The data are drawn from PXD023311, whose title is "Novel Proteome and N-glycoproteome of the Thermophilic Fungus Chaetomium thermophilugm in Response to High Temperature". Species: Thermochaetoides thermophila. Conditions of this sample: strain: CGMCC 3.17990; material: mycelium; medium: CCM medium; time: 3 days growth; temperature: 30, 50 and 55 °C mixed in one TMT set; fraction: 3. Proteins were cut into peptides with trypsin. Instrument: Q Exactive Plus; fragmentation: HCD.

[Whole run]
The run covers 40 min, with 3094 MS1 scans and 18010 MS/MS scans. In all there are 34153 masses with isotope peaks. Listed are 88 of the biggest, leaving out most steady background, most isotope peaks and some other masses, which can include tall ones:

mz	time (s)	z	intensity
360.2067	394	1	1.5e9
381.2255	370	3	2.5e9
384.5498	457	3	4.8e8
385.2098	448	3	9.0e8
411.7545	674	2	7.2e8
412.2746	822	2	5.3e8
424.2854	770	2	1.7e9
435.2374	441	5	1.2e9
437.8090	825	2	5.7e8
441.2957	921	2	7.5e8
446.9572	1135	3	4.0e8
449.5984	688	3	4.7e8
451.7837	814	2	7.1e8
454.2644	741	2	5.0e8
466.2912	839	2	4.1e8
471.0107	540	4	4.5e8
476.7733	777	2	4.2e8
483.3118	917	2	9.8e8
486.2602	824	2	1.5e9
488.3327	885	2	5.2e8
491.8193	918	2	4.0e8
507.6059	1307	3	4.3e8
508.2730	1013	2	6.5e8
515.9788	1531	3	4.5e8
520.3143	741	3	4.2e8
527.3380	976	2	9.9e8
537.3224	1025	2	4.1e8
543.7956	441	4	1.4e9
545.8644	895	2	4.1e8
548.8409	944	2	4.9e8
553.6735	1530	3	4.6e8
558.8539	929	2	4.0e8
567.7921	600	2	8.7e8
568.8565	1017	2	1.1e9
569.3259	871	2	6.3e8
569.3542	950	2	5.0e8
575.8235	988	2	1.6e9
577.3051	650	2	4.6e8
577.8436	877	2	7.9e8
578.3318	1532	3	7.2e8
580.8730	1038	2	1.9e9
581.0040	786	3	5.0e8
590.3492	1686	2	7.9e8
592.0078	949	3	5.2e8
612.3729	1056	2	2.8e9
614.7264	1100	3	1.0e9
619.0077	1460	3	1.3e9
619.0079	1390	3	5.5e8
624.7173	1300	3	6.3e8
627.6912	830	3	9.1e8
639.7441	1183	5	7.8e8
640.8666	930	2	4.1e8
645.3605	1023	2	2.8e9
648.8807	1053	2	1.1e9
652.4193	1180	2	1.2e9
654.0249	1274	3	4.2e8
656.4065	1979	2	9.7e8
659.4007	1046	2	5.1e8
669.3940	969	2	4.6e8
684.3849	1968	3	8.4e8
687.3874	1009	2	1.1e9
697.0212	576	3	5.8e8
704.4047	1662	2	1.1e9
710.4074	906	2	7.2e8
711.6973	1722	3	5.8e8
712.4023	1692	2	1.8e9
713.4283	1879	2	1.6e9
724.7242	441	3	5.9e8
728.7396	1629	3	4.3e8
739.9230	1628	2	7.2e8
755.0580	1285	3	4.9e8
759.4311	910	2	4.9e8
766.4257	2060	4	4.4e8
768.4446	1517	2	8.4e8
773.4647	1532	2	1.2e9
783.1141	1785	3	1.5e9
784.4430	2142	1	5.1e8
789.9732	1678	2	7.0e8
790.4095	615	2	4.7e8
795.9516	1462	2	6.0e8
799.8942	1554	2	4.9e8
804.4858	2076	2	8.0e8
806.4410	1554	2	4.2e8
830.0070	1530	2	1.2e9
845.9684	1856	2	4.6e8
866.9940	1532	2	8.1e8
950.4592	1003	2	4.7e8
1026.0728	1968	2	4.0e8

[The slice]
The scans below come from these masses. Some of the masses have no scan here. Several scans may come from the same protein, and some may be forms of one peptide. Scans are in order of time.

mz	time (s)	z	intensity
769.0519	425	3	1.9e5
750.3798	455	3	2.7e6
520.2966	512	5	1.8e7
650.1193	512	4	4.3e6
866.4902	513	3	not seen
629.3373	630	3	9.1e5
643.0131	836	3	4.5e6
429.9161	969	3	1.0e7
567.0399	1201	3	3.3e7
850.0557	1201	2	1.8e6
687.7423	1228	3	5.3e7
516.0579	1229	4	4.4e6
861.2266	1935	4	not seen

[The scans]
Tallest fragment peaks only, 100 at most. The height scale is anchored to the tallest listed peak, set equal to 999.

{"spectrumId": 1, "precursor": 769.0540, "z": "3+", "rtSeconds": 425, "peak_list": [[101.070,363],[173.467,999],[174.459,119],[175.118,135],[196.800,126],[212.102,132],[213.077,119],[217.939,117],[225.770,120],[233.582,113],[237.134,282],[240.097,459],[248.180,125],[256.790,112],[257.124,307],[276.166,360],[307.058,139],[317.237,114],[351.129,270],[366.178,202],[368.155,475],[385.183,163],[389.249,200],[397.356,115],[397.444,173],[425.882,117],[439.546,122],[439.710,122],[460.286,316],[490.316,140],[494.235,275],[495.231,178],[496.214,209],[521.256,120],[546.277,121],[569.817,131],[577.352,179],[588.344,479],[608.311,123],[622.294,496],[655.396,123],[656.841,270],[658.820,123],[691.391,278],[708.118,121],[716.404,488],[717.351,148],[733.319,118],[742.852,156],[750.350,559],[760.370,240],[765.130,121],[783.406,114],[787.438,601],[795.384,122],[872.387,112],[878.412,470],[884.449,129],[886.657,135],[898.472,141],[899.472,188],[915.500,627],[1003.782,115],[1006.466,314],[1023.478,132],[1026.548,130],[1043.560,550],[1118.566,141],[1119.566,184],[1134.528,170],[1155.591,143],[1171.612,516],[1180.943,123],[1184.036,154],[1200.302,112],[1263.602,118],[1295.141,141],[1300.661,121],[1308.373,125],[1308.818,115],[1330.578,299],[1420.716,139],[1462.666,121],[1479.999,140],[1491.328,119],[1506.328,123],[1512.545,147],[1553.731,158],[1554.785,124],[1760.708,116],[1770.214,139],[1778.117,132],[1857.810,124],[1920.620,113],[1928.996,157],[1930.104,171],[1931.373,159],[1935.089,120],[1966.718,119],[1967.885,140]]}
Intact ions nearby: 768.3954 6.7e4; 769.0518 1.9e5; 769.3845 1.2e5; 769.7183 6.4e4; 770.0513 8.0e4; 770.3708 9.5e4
Potential peptides:
1. VHEQQQQQQQQQAQQAITR, fairly confident
Source protein: Glycosyltransferase family 28 N-terminal domain-containing protein (CTHT_0053400, G0SDY0, Chaetomium thermophilum)
Explained peaks:
101.070  Q immonium
175.118  y1
237.134  b2
276.166  y2
366.178  b3
385.183  int(QQQ)
389.249  y3
439.710  b7(2+)
460.286  y4
494.235  b4
495.231  b8-17(2+)
588.344  y5
622.294  b5
716.404  y6
733.319  b6-17
750.350  b6
787.438  y7
795.384  b13(2+)
878.412  b7
898.472  y8-17
915.500  y8
1006.466  b8
1043.560  y9
1134.528  b9
1171.612  y10

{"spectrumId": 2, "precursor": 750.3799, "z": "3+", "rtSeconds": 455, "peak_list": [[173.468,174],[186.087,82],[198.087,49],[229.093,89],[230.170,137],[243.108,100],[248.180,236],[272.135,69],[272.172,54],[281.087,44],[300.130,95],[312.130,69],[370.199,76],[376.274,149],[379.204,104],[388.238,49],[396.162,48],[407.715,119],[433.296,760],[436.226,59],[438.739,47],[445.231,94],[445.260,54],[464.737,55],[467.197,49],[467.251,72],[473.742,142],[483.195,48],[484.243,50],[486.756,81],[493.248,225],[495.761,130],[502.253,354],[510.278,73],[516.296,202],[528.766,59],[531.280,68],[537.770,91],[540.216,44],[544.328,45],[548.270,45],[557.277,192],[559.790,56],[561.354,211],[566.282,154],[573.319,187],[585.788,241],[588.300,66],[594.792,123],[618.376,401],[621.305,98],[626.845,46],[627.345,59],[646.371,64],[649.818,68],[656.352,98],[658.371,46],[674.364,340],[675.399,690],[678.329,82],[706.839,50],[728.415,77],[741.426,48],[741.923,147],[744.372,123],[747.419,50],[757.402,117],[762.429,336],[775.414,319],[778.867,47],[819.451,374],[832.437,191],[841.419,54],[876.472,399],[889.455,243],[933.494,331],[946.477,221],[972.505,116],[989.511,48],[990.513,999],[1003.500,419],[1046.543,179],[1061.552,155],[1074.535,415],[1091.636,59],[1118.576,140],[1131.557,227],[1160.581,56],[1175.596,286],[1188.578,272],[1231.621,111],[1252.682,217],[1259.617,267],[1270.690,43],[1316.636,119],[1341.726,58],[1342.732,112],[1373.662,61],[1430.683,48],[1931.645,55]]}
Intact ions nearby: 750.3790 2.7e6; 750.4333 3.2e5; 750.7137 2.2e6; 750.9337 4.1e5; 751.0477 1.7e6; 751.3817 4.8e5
Potential peptides:
1. [+229.1629]-GTGAGTTGGGGAGGAGGGGSGGQGK[+229.1629], confident
Source protein: Uncharacterized protein (CTHT_0055610, G0SC21, Chaetomium thermophilum)
Explained peaks:
186.087  int(GQ)
229.093  int(GGGG)
230.170  intact tag
243.108  int(GGQ)
300.130  int(GGQG)
376.274  y1
388.238  b2
433.296  y2
438.739  y8(2+)
445.260  b3
467.251  y9(2+)
486.756  y10-18(2+)
495.761  y10(2+)
516.296  b4
531.280  y11(2+)
544.328  y3-17
559.790  y12(2+)
561.354  y3
573.319  b5
588.300  y13(2+)
618.376  y4
621.305  y23(3+)
646.371  a6
656.352  b6-18
658.371  y5-17
674.364  b6
675.399  y5
744.372  prec-18(3+)
747.419  a7
757.402  b7-18
762.429  y6
775.414  b7
819.451  y7
832.437  b8
876.472  y8
889.455  b9
933.494  y9
946.477  b10
972.505  y10-18
990.513  y10
1003.500  b11
1046.543  a12
1061.552  y11
1074.535  b12
1118.576  y12
1131.557  b13
1160.581  a14
1175.596  y13
1188.578  b14
1231.621  a15
1259.617  b15
1316.636  b16
1373.662  b17
1430.683  b18

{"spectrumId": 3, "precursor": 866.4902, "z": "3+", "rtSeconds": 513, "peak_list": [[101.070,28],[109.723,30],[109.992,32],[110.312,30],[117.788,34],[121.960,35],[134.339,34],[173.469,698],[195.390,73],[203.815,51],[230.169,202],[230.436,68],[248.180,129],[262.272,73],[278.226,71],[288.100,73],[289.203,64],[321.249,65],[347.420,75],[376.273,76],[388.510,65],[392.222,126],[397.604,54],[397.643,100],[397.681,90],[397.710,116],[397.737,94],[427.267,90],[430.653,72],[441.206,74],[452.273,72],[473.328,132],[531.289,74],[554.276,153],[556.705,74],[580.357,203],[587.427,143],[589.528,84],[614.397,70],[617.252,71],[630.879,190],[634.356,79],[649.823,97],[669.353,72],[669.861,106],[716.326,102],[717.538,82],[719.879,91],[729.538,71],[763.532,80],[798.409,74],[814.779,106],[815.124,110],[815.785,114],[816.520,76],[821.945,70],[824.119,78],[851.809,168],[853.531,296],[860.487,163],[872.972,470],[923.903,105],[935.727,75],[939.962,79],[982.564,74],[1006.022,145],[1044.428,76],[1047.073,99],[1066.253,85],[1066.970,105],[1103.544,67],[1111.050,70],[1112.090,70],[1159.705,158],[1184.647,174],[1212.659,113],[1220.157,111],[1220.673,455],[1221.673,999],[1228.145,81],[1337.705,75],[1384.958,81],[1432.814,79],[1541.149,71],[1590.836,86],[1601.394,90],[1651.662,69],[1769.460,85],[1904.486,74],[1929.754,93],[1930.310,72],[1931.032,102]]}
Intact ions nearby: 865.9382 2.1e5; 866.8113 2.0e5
Potential peptides:
1. [+229.1629]-K[+229.1629]HEPEEETPAK[+229.1629]EEK[+229.1629], confident
Source protein: Nucleolar protein 58 (CTHT_0006520, G0RYF6, Chaetomium thermophilum)
Explained peaks:
230.169  intact tag
376.273  y1
427.267  b3(2+)
580.357  y6(2+)
587.427  b1
630.879  y7(2+)
634.356  y3
669.353  b7(2+)
719.879  b8(2+)
853.531  b3
860.487  prec-18(3+)
872.972  y11(2+)
982.564  b11(2+)
1006.022  y13(2+)
1047.073  b12(2+)
1159.705  y6
1337.705  b7

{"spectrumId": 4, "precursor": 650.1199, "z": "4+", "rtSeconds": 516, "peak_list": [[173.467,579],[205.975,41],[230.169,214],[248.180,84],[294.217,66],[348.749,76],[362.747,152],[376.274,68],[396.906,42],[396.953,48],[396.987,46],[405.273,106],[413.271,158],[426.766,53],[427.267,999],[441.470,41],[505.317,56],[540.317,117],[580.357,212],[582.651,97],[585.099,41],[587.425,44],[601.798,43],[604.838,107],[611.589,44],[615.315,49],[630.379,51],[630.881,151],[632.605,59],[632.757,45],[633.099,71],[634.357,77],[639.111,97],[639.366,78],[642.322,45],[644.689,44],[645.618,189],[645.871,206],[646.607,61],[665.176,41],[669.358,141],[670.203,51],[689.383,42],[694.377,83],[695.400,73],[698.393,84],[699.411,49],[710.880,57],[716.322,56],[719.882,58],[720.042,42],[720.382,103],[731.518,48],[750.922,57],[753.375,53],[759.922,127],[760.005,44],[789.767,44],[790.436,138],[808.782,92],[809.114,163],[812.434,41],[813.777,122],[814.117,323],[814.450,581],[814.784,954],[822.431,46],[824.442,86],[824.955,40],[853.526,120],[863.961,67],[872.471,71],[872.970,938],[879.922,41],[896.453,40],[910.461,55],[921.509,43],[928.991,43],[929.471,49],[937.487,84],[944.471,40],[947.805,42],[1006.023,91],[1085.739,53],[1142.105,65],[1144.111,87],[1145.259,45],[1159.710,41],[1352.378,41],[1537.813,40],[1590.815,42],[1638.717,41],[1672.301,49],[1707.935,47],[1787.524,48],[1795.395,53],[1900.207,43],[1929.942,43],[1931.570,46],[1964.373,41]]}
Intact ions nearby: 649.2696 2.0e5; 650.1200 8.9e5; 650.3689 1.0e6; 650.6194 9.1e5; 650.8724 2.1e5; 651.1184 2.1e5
The same neutral mass as scan 3, in a different charge state and at about the same time. The peaks in common include scan 3's b8(2+), y1, y3, y6, y6(2+), y7(2+), y11(2+) and y13(2+).
Potential peptides:
1. [+229.1629]-K[+229.1629]HEPEEETPAK[+229.1629]EEK[+229.1629], confident
Source protein: Nucleolar protein 58 (CTHT_0006520, G0RYF6, Chaetomium thermophilum)
Explained peaks:
230.169  intact tag
294.217  b1(2+)
362.747  b2(2+)
376.274  y1
427.267  b3(2+)
505.317  y2
540.317  b5(2+)
580.357  y6(2+)
587.425  b1
604.838  b6(2+)
630.881  y7(2+)
634.357  y3
645.618  prec-18(4+)
645.871  prec-17(4+)
669.358  b7(2+)
695.400  y8(2+)
698.393  b12(3+)
710.880  b8-18(2+)
719.882  b8(2+)
750.922  y9-18(2+)
759.922  y9(2+)
824.442  y10(2+)
853.526  b3
863.961  y11-18(2+)
872.970  y11(2+)
937.487  y12(2+)
1006.023  y13(2+)
1159.710  y6

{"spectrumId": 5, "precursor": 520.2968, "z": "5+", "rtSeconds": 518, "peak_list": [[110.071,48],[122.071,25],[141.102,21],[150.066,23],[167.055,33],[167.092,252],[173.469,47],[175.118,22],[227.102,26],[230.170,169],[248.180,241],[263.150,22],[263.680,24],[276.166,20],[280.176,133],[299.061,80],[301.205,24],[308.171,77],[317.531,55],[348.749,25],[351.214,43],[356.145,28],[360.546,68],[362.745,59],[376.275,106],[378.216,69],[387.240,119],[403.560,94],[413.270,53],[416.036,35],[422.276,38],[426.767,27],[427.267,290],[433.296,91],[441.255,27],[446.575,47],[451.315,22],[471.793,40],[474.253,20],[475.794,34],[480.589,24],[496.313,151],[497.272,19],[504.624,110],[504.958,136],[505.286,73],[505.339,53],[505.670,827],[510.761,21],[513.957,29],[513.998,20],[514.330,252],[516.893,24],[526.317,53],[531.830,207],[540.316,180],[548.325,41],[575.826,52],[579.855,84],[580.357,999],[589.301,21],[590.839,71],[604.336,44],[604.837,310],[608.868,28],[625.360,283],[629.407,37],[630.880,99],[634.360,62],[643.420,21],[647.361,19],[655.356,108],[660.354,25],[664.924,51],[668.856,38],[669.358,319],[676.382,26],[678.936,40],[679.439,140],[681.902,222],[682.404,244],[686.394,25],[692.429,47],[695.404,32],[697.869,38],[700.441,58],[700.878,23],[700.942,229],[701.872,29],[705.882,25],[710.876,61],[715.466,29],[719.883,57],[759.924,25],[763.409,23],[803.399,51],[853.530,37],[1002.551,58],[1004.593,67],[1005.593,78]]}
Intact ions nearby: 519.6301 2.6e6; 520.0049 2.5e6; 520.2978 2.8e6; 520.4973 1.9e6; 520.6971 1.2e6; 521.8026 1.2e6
The same neutral mass as scan 3, in a different charge state and at about the same time. Recurring here: scan 3's b3, b3(2+), b7(2+), b8(2+), y1, y3, y6(2+) and y7(2+).
Potential peptides:
1. [+229.1629]-K[+229.1629]HEPEEETPAK[+229.1629]EEK[+229.1629], confident
Source protein: Nucleolar protein 58 (CTHT_0006520, G0RYF6, Chaetomium thermophilum)
Explained peaks:
110.071  H immonium
230.170  intact tag
317.531  b4(3+)
356.145  int(EPE)
360.546  b5(3+)
362.745  b2(2+)
376.275  y1
387.240  y6(3+)
403.560  b6(3+)
427.267  b3(2+)
446.575  b7(3+)
475.794  b4(2+)
496.313  y4(2+)
516.893  prec-17(5+)
531.830  y5(2+)
540.316  b5(2+)
580.357  y6(2+)
604.837  b6(2+)
630.880  y7(2+)
634.360  y3
660.354  b7-18(2+)
669.358  b7(2+)
686.394  y8-18(2+)
695.404  y8(2+)
710.876  b8-18(2+)
719.883  b8(2+)
759.924  y9(2+)
853.530  b3

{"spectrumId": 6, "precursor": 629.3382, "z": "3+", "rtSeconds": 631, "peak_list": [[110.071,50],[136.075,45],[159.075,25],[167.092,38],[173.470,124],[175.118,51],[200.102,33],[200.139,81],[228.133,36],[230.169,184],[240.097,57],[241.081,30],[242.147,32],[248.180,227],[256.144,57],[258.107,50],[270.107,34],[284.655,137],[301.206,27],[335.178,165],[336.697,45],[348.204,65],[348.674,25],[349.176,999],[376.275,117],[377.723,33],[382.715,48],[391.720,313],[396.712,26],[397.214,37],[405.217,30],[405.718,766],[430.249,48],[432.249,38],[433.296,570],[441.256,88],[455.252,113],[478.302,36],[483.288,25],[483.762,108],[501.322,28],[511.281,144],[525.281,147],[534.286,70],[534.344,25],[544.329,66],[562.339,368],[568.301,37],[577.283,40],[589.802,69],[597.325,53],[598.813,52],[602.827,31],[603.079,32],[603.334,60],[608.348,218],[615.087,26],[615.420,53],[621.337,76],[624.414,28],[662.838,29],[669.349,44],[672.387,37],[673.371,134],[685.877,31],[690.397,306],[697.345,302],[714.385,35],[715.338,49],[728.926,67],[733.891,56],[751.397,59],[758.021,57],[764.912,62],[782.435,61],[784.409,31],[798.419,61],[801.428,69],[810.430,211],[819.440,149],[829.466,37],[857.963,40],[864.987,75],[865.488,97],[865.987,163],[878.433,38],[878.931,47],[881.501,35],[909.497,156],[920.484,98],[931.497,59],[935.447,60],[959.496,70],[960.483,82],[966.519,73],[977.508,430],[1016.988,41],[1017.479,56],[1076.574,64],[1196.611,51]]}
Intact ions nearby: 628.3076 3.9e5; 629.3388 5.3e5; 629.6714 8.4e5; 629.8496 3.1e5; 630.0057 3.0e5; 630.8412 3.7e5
Potential peptides: unknown

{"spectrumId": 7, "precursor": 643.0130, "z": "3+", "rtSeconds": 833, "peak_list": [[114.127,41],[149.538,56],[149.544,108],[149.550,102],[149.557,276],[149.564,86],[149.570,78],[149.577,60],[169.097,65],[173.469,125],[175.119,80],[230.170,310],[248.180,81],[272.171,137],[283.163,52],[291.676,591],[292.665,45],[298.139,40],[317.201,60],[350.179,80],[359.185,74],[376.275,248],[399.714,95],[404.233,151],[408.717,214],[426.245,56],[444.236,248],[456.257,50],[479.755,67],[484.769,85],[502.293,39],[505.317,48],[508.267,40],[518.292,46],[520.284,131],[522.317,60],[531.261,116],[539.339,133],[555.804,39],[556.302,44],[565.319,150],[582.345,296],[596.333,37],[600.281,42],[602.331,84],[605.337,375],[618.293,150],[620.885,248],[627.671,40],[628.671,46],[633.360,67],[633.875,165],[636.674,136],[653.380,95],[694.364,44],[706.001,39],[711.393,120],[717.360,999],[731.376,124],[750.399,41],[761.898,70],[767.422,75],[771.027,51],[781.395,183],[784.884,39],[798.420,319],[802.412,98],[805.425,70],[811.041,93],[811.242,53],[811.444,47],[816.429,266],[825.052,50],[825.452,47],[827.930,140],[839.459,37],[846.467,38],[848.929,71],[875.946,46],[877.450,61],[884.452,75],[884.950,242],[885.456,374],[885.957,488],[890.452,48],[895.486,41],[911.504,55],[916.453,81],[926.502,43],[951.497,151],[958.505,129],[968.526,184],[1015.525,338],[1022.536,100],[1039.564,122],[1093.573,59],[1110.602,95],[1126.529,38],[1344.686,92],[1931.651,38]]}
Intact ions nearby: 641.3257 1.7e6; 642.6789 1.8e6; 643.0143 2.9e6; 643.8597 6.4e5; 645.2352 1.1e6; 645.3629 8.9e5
Potential peptides:
1. [+229.1629]-SSPTDVAAGISEPGRPR with an M+1 precursor, confident
Source protein: Choline kinase-like protein (CTHT_0014200, G0S1N1, Chaetomium thermophilum)
Explained peaks:
175.119  y1
230.170  intact tag
272.171  y2
283.163  y5-17(2+)
291.676  y5(2+)
317.201  b1
399.714  y7(2+)
404.233  b2
456.257  y8(2+)
484.769  y9(2+)
508.267  y15(3+)
520.284  y10(2+)
555.804  y11(2+)
556.302  y11(2+)+i
565.319  y5-17
582.345  y5
596.333  y12-18(2+)
602.331  b4
605.337  y12(2+)
636.674  prec-18(3+)
694.364  y6-17
711.393  y6
717.360  b5
761.898  y15(2+)
781.395  y7-17
798.420  y7
805.425  y16(2+)
816.429  b6
827.930  b15(2+)
911.504  y8
951.497  y9-17
958.505  b8
968.526  y9
1015.525  b9
1022.536  y10-17
1039.564  y10
1093.573  y11-17
1110.602  y11
1344.686  b12

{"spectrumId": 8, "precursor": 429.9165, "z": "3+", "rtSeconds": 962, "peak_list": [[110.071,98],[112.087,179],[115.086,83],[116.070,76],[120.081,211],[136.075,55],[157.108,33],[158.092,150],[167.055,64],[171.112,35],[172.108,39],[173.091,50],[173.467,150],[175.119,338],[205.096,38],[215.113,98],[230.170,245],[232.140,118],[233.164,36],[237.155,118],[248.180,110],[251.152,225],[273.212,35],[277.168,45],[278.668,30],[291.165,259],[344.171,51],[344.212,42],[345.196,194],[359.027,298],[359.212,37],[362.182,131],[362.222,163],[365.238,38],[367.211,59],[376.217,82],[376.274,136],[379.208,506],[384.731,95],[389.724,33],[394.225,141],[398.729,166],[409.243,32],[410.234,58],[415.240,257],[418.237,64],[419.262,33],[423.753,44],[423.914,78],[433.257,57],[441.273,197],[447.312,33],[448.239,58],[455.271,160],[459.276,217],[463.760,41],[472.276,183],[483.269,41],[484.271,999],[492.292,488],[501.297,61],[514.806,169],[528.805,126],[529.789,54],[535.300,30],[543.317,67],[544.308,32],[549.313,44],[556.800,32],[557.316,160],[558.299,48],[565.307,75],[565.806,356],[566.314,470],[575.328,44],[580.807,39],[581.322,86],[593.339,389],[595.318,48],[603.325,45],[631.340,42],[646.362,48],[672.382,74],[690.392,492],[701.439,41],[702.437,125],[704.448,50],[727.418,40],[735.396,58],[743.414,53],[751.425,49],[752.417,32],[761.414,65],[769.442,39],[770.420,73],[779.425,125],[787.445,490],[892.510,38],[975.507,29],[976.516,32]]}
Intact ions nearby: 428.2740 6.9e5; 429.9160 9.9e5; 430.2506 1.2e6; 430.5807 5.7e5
Potential peptides:
1. [+229.1629]-DRPPTIFGR, confident
Source protein: Putative complex I protein (CTHT_0011940, G0S110, Chaetomium thermophilum)
Explained peaks:
112.087  R-17 immonium
120.081  F immonium
157.108  y1-18
158.092  y1-17
175.119  y1
205.096  int(FG)
215.113  y2-17
230.170  intact tag
232.140  y2
251.152  b2(2+)
291.165  b3-17(2+)
345.196  b1
362.182  y3-17
379.208  y3
389.724  b5-18(2+)
394.225  y7(2+)
398.729  b5(2+)
409.243  int(PPTI)
423.914  prec-18(3+)
455.271  b6(2+)
463.760  y8-17(2+)
472.276  y8(2+)
484.271  b2-17
492.292  y4
501.297  b2
528.805  b7(2+)
557.316  b8(2+)
575.328  y5-18
581.322  b3-17
593.339  y5
672.382  y6-18
690.392  y6
770.420  y7-17
779.425  b5-17
787.445  y7
892.510  b6-17

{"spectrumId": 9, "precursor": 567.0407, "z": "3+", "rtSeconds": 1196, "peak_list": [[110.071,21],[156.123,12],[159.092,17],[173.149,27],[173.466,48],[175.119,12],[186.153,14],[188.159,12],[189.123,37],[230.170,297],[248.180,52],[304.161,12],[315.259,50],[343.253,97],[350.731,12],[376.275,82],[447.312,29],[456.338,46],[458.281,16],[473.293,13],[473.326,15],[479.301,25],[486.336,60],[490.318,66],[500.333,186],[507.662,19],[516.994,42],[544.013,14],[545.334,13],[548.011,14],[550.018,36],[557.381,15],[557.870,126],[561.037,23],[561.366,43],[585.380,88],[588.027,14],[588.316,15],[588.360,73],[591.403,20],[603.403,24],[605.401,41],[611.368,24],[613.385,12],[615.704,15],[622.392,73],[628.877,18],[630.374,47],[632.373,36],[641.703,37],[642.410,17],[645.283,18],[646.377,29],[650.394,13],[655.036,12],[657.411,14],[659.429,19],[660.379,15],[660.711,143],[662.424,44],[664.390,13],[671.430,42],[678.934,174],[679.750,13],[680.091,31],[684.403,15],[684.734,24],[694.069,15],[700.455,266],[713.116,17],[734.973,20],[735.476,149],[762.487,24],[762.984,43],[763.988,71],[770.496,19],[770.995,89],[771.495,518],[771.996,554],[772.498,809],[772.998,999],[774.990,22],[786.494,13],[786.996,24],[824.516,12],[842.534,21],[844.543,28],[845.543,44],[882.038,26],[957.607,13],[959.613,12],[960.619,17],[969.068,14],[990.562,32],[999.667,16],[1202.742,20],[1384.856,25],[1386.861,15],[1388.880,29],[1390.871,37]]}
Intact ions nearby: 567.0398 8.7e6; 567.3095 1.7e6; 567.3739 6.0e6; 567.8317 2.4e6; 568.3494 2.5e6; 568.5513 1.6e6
Potential peptides:
1. [+229.1629]-LLEGK[+229.1629]PLNK[+229.1629], confident
Source protein: Nucleolar protein 58 (CTHT_0006520, G0RYF6, Chaetomium thermophilum)
Explained peaks:
230.170  intact tag
315.259  a1
343.253  b1
350.731  y4(2+)
376.275  y1
456.338  b2
473.293  y2-17
490.318  y2
500.333  b5(2+)
557.381  a3
557.870  y6(2+)
561.037  prec-18(3+)
561.366  prec-17(3+)
585.380  b3
603.403  y3
605.401  b7(2+)
613.385  y7-18(2+)
622.392  y7(2+)
657.411  int(LEGK[+229.1629])
662.424  b8(2+)
678.934  y8(2+)
700.455  y4
999.667  b5

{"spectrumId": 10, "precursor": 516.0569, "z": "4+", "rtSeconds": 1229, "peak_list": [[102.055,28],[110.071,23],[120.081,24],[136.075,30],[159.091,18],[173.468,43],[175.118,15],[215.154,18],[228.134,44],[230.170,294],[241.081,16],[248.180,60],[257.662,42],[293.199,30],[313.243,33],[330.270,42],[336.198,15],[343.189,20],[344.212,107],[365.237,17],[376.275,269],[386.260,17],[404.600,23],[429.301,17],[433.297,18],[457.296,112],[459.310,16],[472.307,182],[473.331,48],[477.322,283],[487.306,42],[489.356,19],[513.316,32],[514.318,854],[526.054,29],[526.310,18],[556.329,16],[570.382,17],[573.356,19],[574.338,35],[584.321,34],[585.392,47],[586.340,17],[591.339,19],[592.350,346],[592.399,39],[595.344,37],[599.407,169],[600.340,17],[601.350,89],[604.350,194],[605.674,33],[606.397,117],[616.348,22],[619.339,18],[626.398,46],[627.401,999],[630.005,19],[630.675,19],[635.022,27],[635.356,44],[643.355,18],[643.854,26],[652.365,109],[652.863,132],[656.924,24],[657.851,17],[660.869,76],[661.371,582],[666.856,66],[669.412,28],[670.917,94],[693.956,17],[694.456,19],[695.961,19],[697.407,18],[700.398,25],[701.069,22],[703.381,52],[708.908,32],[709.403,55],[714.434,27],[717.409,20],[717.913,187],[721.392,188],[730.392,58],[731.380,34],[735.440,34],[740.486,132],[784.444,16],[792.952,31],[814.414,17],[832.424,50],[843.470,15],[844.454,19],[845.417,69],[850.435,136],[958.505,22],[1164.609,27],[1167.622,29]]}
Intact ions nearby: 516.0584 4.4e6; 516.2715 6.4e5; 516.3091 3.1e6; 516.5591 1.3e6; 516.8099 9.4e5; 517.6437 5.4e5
Potential peptides:
1. [+229.1629]-NLGLLNK[+229.1629]EEDTK[+229.1629], confident
Source protein: NADH dehydrogenase [ubiquinone] iron-sulfur protein 5 (CTHT_0065020, G0SG48, Chaetomium thermophilum)
Explained peaks:
102.055  E immonium
228.134  int(LN)
230.170  intact tag
344.212  b1
376.275  y1
429.301  a2
457.296  b2
459.310  y2-18
472.307  int(NK[+229.1629])
477.322  y2
487.306  int(K[+229.1629]E)
514.318  b3
574.338  y3-18
585.392  int(LNK[+229.1629])
592.350  y3
595.344  y6-18(2+)
599.407  a4
601.350  int(NK[+229.1629]E)
604.350  y6(2+)
606.397  b7(2+)
616.348  int(K[+229.1629]EE)
627.401  b4
652.365  y7-18(2+)
652.863  y7-17(2+)
661.371  y7(2+)
670.917  b8(2+)
703.381  y4-18
708.908  y8-18(2+)
709.403  y8-17(2+)
714.434  int(LNK[+229.1629]E)
717.913  y8(2+)
721.392  y4
730.392  int(NK[+229.1629]EE)
731.380  int(K[+229.1629]EED)
735.440  b9(2+)
740.486  b5
784.444  b10-17(2+)
792.952  b10(2+)
832.424  y5-18
843.470  b11(2+)
850.435  y5

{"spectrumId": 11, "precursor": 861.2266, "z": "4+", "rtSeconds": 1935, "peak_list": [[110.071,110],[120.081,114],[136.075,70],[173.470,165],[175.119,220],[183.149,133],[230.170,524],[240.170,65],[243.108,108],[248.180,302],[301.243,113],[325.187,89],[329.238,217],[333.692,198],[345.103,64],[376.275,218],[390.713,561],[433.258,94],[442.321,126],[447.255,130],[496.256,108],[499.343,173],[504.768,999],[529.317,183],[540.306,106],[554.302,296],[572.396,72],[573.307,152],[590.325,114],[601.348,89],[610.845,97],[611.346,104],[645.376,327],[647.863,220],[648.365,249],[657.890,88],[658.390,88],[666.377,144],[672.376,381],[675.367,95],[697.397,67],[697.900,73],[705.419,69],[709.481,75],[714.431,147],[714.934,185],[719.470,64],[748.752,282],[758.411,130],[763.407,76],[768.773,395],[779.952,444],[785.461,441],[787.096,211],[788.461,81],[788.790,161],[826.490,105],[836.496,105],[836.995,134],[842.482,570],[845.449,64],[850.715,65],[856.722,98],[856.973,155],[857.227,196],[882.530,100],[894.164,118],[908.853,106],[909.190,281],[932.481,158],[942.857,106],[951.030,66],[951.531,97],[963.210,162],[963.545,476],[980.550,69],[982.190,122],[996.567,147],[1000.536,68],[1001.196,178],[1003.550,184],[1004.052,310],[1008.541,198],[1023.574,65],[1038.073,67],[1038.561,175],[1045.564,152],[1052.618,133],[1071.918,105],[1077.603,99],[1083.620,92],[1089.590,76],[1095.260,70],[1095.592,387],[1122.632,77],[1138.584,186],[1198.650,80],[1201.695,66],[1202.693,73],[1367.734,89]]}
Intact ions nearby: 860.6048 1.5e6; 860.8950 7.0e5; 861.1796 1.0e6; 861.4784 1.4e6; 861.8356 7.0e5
Potential peptides:
1. [+229.1629]-VLGPITSADDFK[+229.1629]K[+229.1629]EDFEVFLQAER, fairly confident
Source protein: UDP-glucose-glycoprotein glucosyltransferase-like protein (CTHT_0048990, G0SB58, Chaetomium thermophilum)
Explained peaks:
120.081  F immonium
175.119  y1
230.170  intact tag
301.243  a1
329.238  b1
442.321  b2
499.343  b3
709.481  b5
748.752  y14(3+)
763.407  y6
768.773  b15(3+)
787.096  y15(3+)
845.449  y7-17
856.722  prec-18(4+)
856.973  prec-17(4+)
857.227  prec-17(4+)+i
942.857  b19(3+)
980.550  b20(3+)
1038.561  y23(3+)
1083.620  b9
1122.632  y14(2+)
1138.584  y9
1198.650  b10

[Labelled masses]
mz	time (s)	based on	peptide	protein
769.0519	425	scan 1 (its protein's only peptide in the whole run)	VHEQQQQQQQQQAQQAITR	Glycosyltransferase family 28 N-terminal domain-containing protein (G0SDY0) (rests on one peptide)
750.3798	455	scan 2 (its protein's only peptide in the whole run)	[+229.1629]-GTGAGTTGGGGAGGAGGGGSGGQGK[+229.1629]	Uncharacterized protein (G0SC21) (rests on one peptide)
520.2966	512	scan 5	[+229.1629]-K[+229.1629]HEPEEETPAK[+229.1629]EEK[+229.1629]	Nucleolar protein 58 (G0RYF6)
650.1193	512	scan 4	[+229.1629]-K[+229.1629]HEPEEETPAK[+229.1629]EEK[+229.1629]	Nucleolar protein 58 (G0RYF6)
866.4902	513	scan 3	[+229.1629]-K[+229.1629]HEPEEETPAK[+229.1629]EEK[+229.1629]	Nucleolar protein 58 (G0RYF6)
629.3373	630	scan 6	no label	-
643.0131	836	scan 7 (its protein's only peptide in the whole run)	[+229.1629]-SSPTDVAAGISEPGRPR with an M+1 precursor	Choline kinase-like protein (G0S1N1) (rests on one peptide)
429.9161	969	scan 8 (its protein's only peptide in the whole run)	[+229.1629]-DRPPTIFGR	Putative complex I protein (G0S110) (rests on one peptide)
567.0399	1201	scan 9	[+229.1629]-LLEGK[+229.1629]PLNK[+229.1629]	Nucleolar protein 58 (G0RYF6)
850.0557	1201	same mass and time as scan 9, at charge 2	[+229.1629]-LLEGK[+229.1629]PLNK[+229.1629]	Nucleolar protein 58 (G0RYF6)
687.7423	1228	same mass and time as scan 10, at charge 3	[+229.1629]-NLGLLNK[+229.1629]EEDTK[+229.1629]	NADH dehydrogenase [ubiquinone] iron-sulfur protein 5 (G0SG48)
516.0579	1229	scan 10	[+229.1629]-NLGLLNK[+229.1629]EEDTK[+229.1629]	NADH dehydrogenase [ubiquinone] iron-sulfur protein 5 (G0SG48)
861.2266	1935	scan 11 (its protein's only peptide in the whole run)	[+229.1629]-VLGPITSADDFK[+229.1629]K[+229.1629]EDFEVFLQAER	UDP-glucose-glycoprotein glucosyltransferase-like protein (G0SB58) (rests on one peptide)

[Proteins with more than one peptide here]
- Scans 3, 4, 5 and 9: 2 peptides of Nucleolar protein 58 (CTHT_0006520, G0RYF6, Chaetomium thermophilum). These scans cover residues 407-415 and 558-571 of its 582 residues.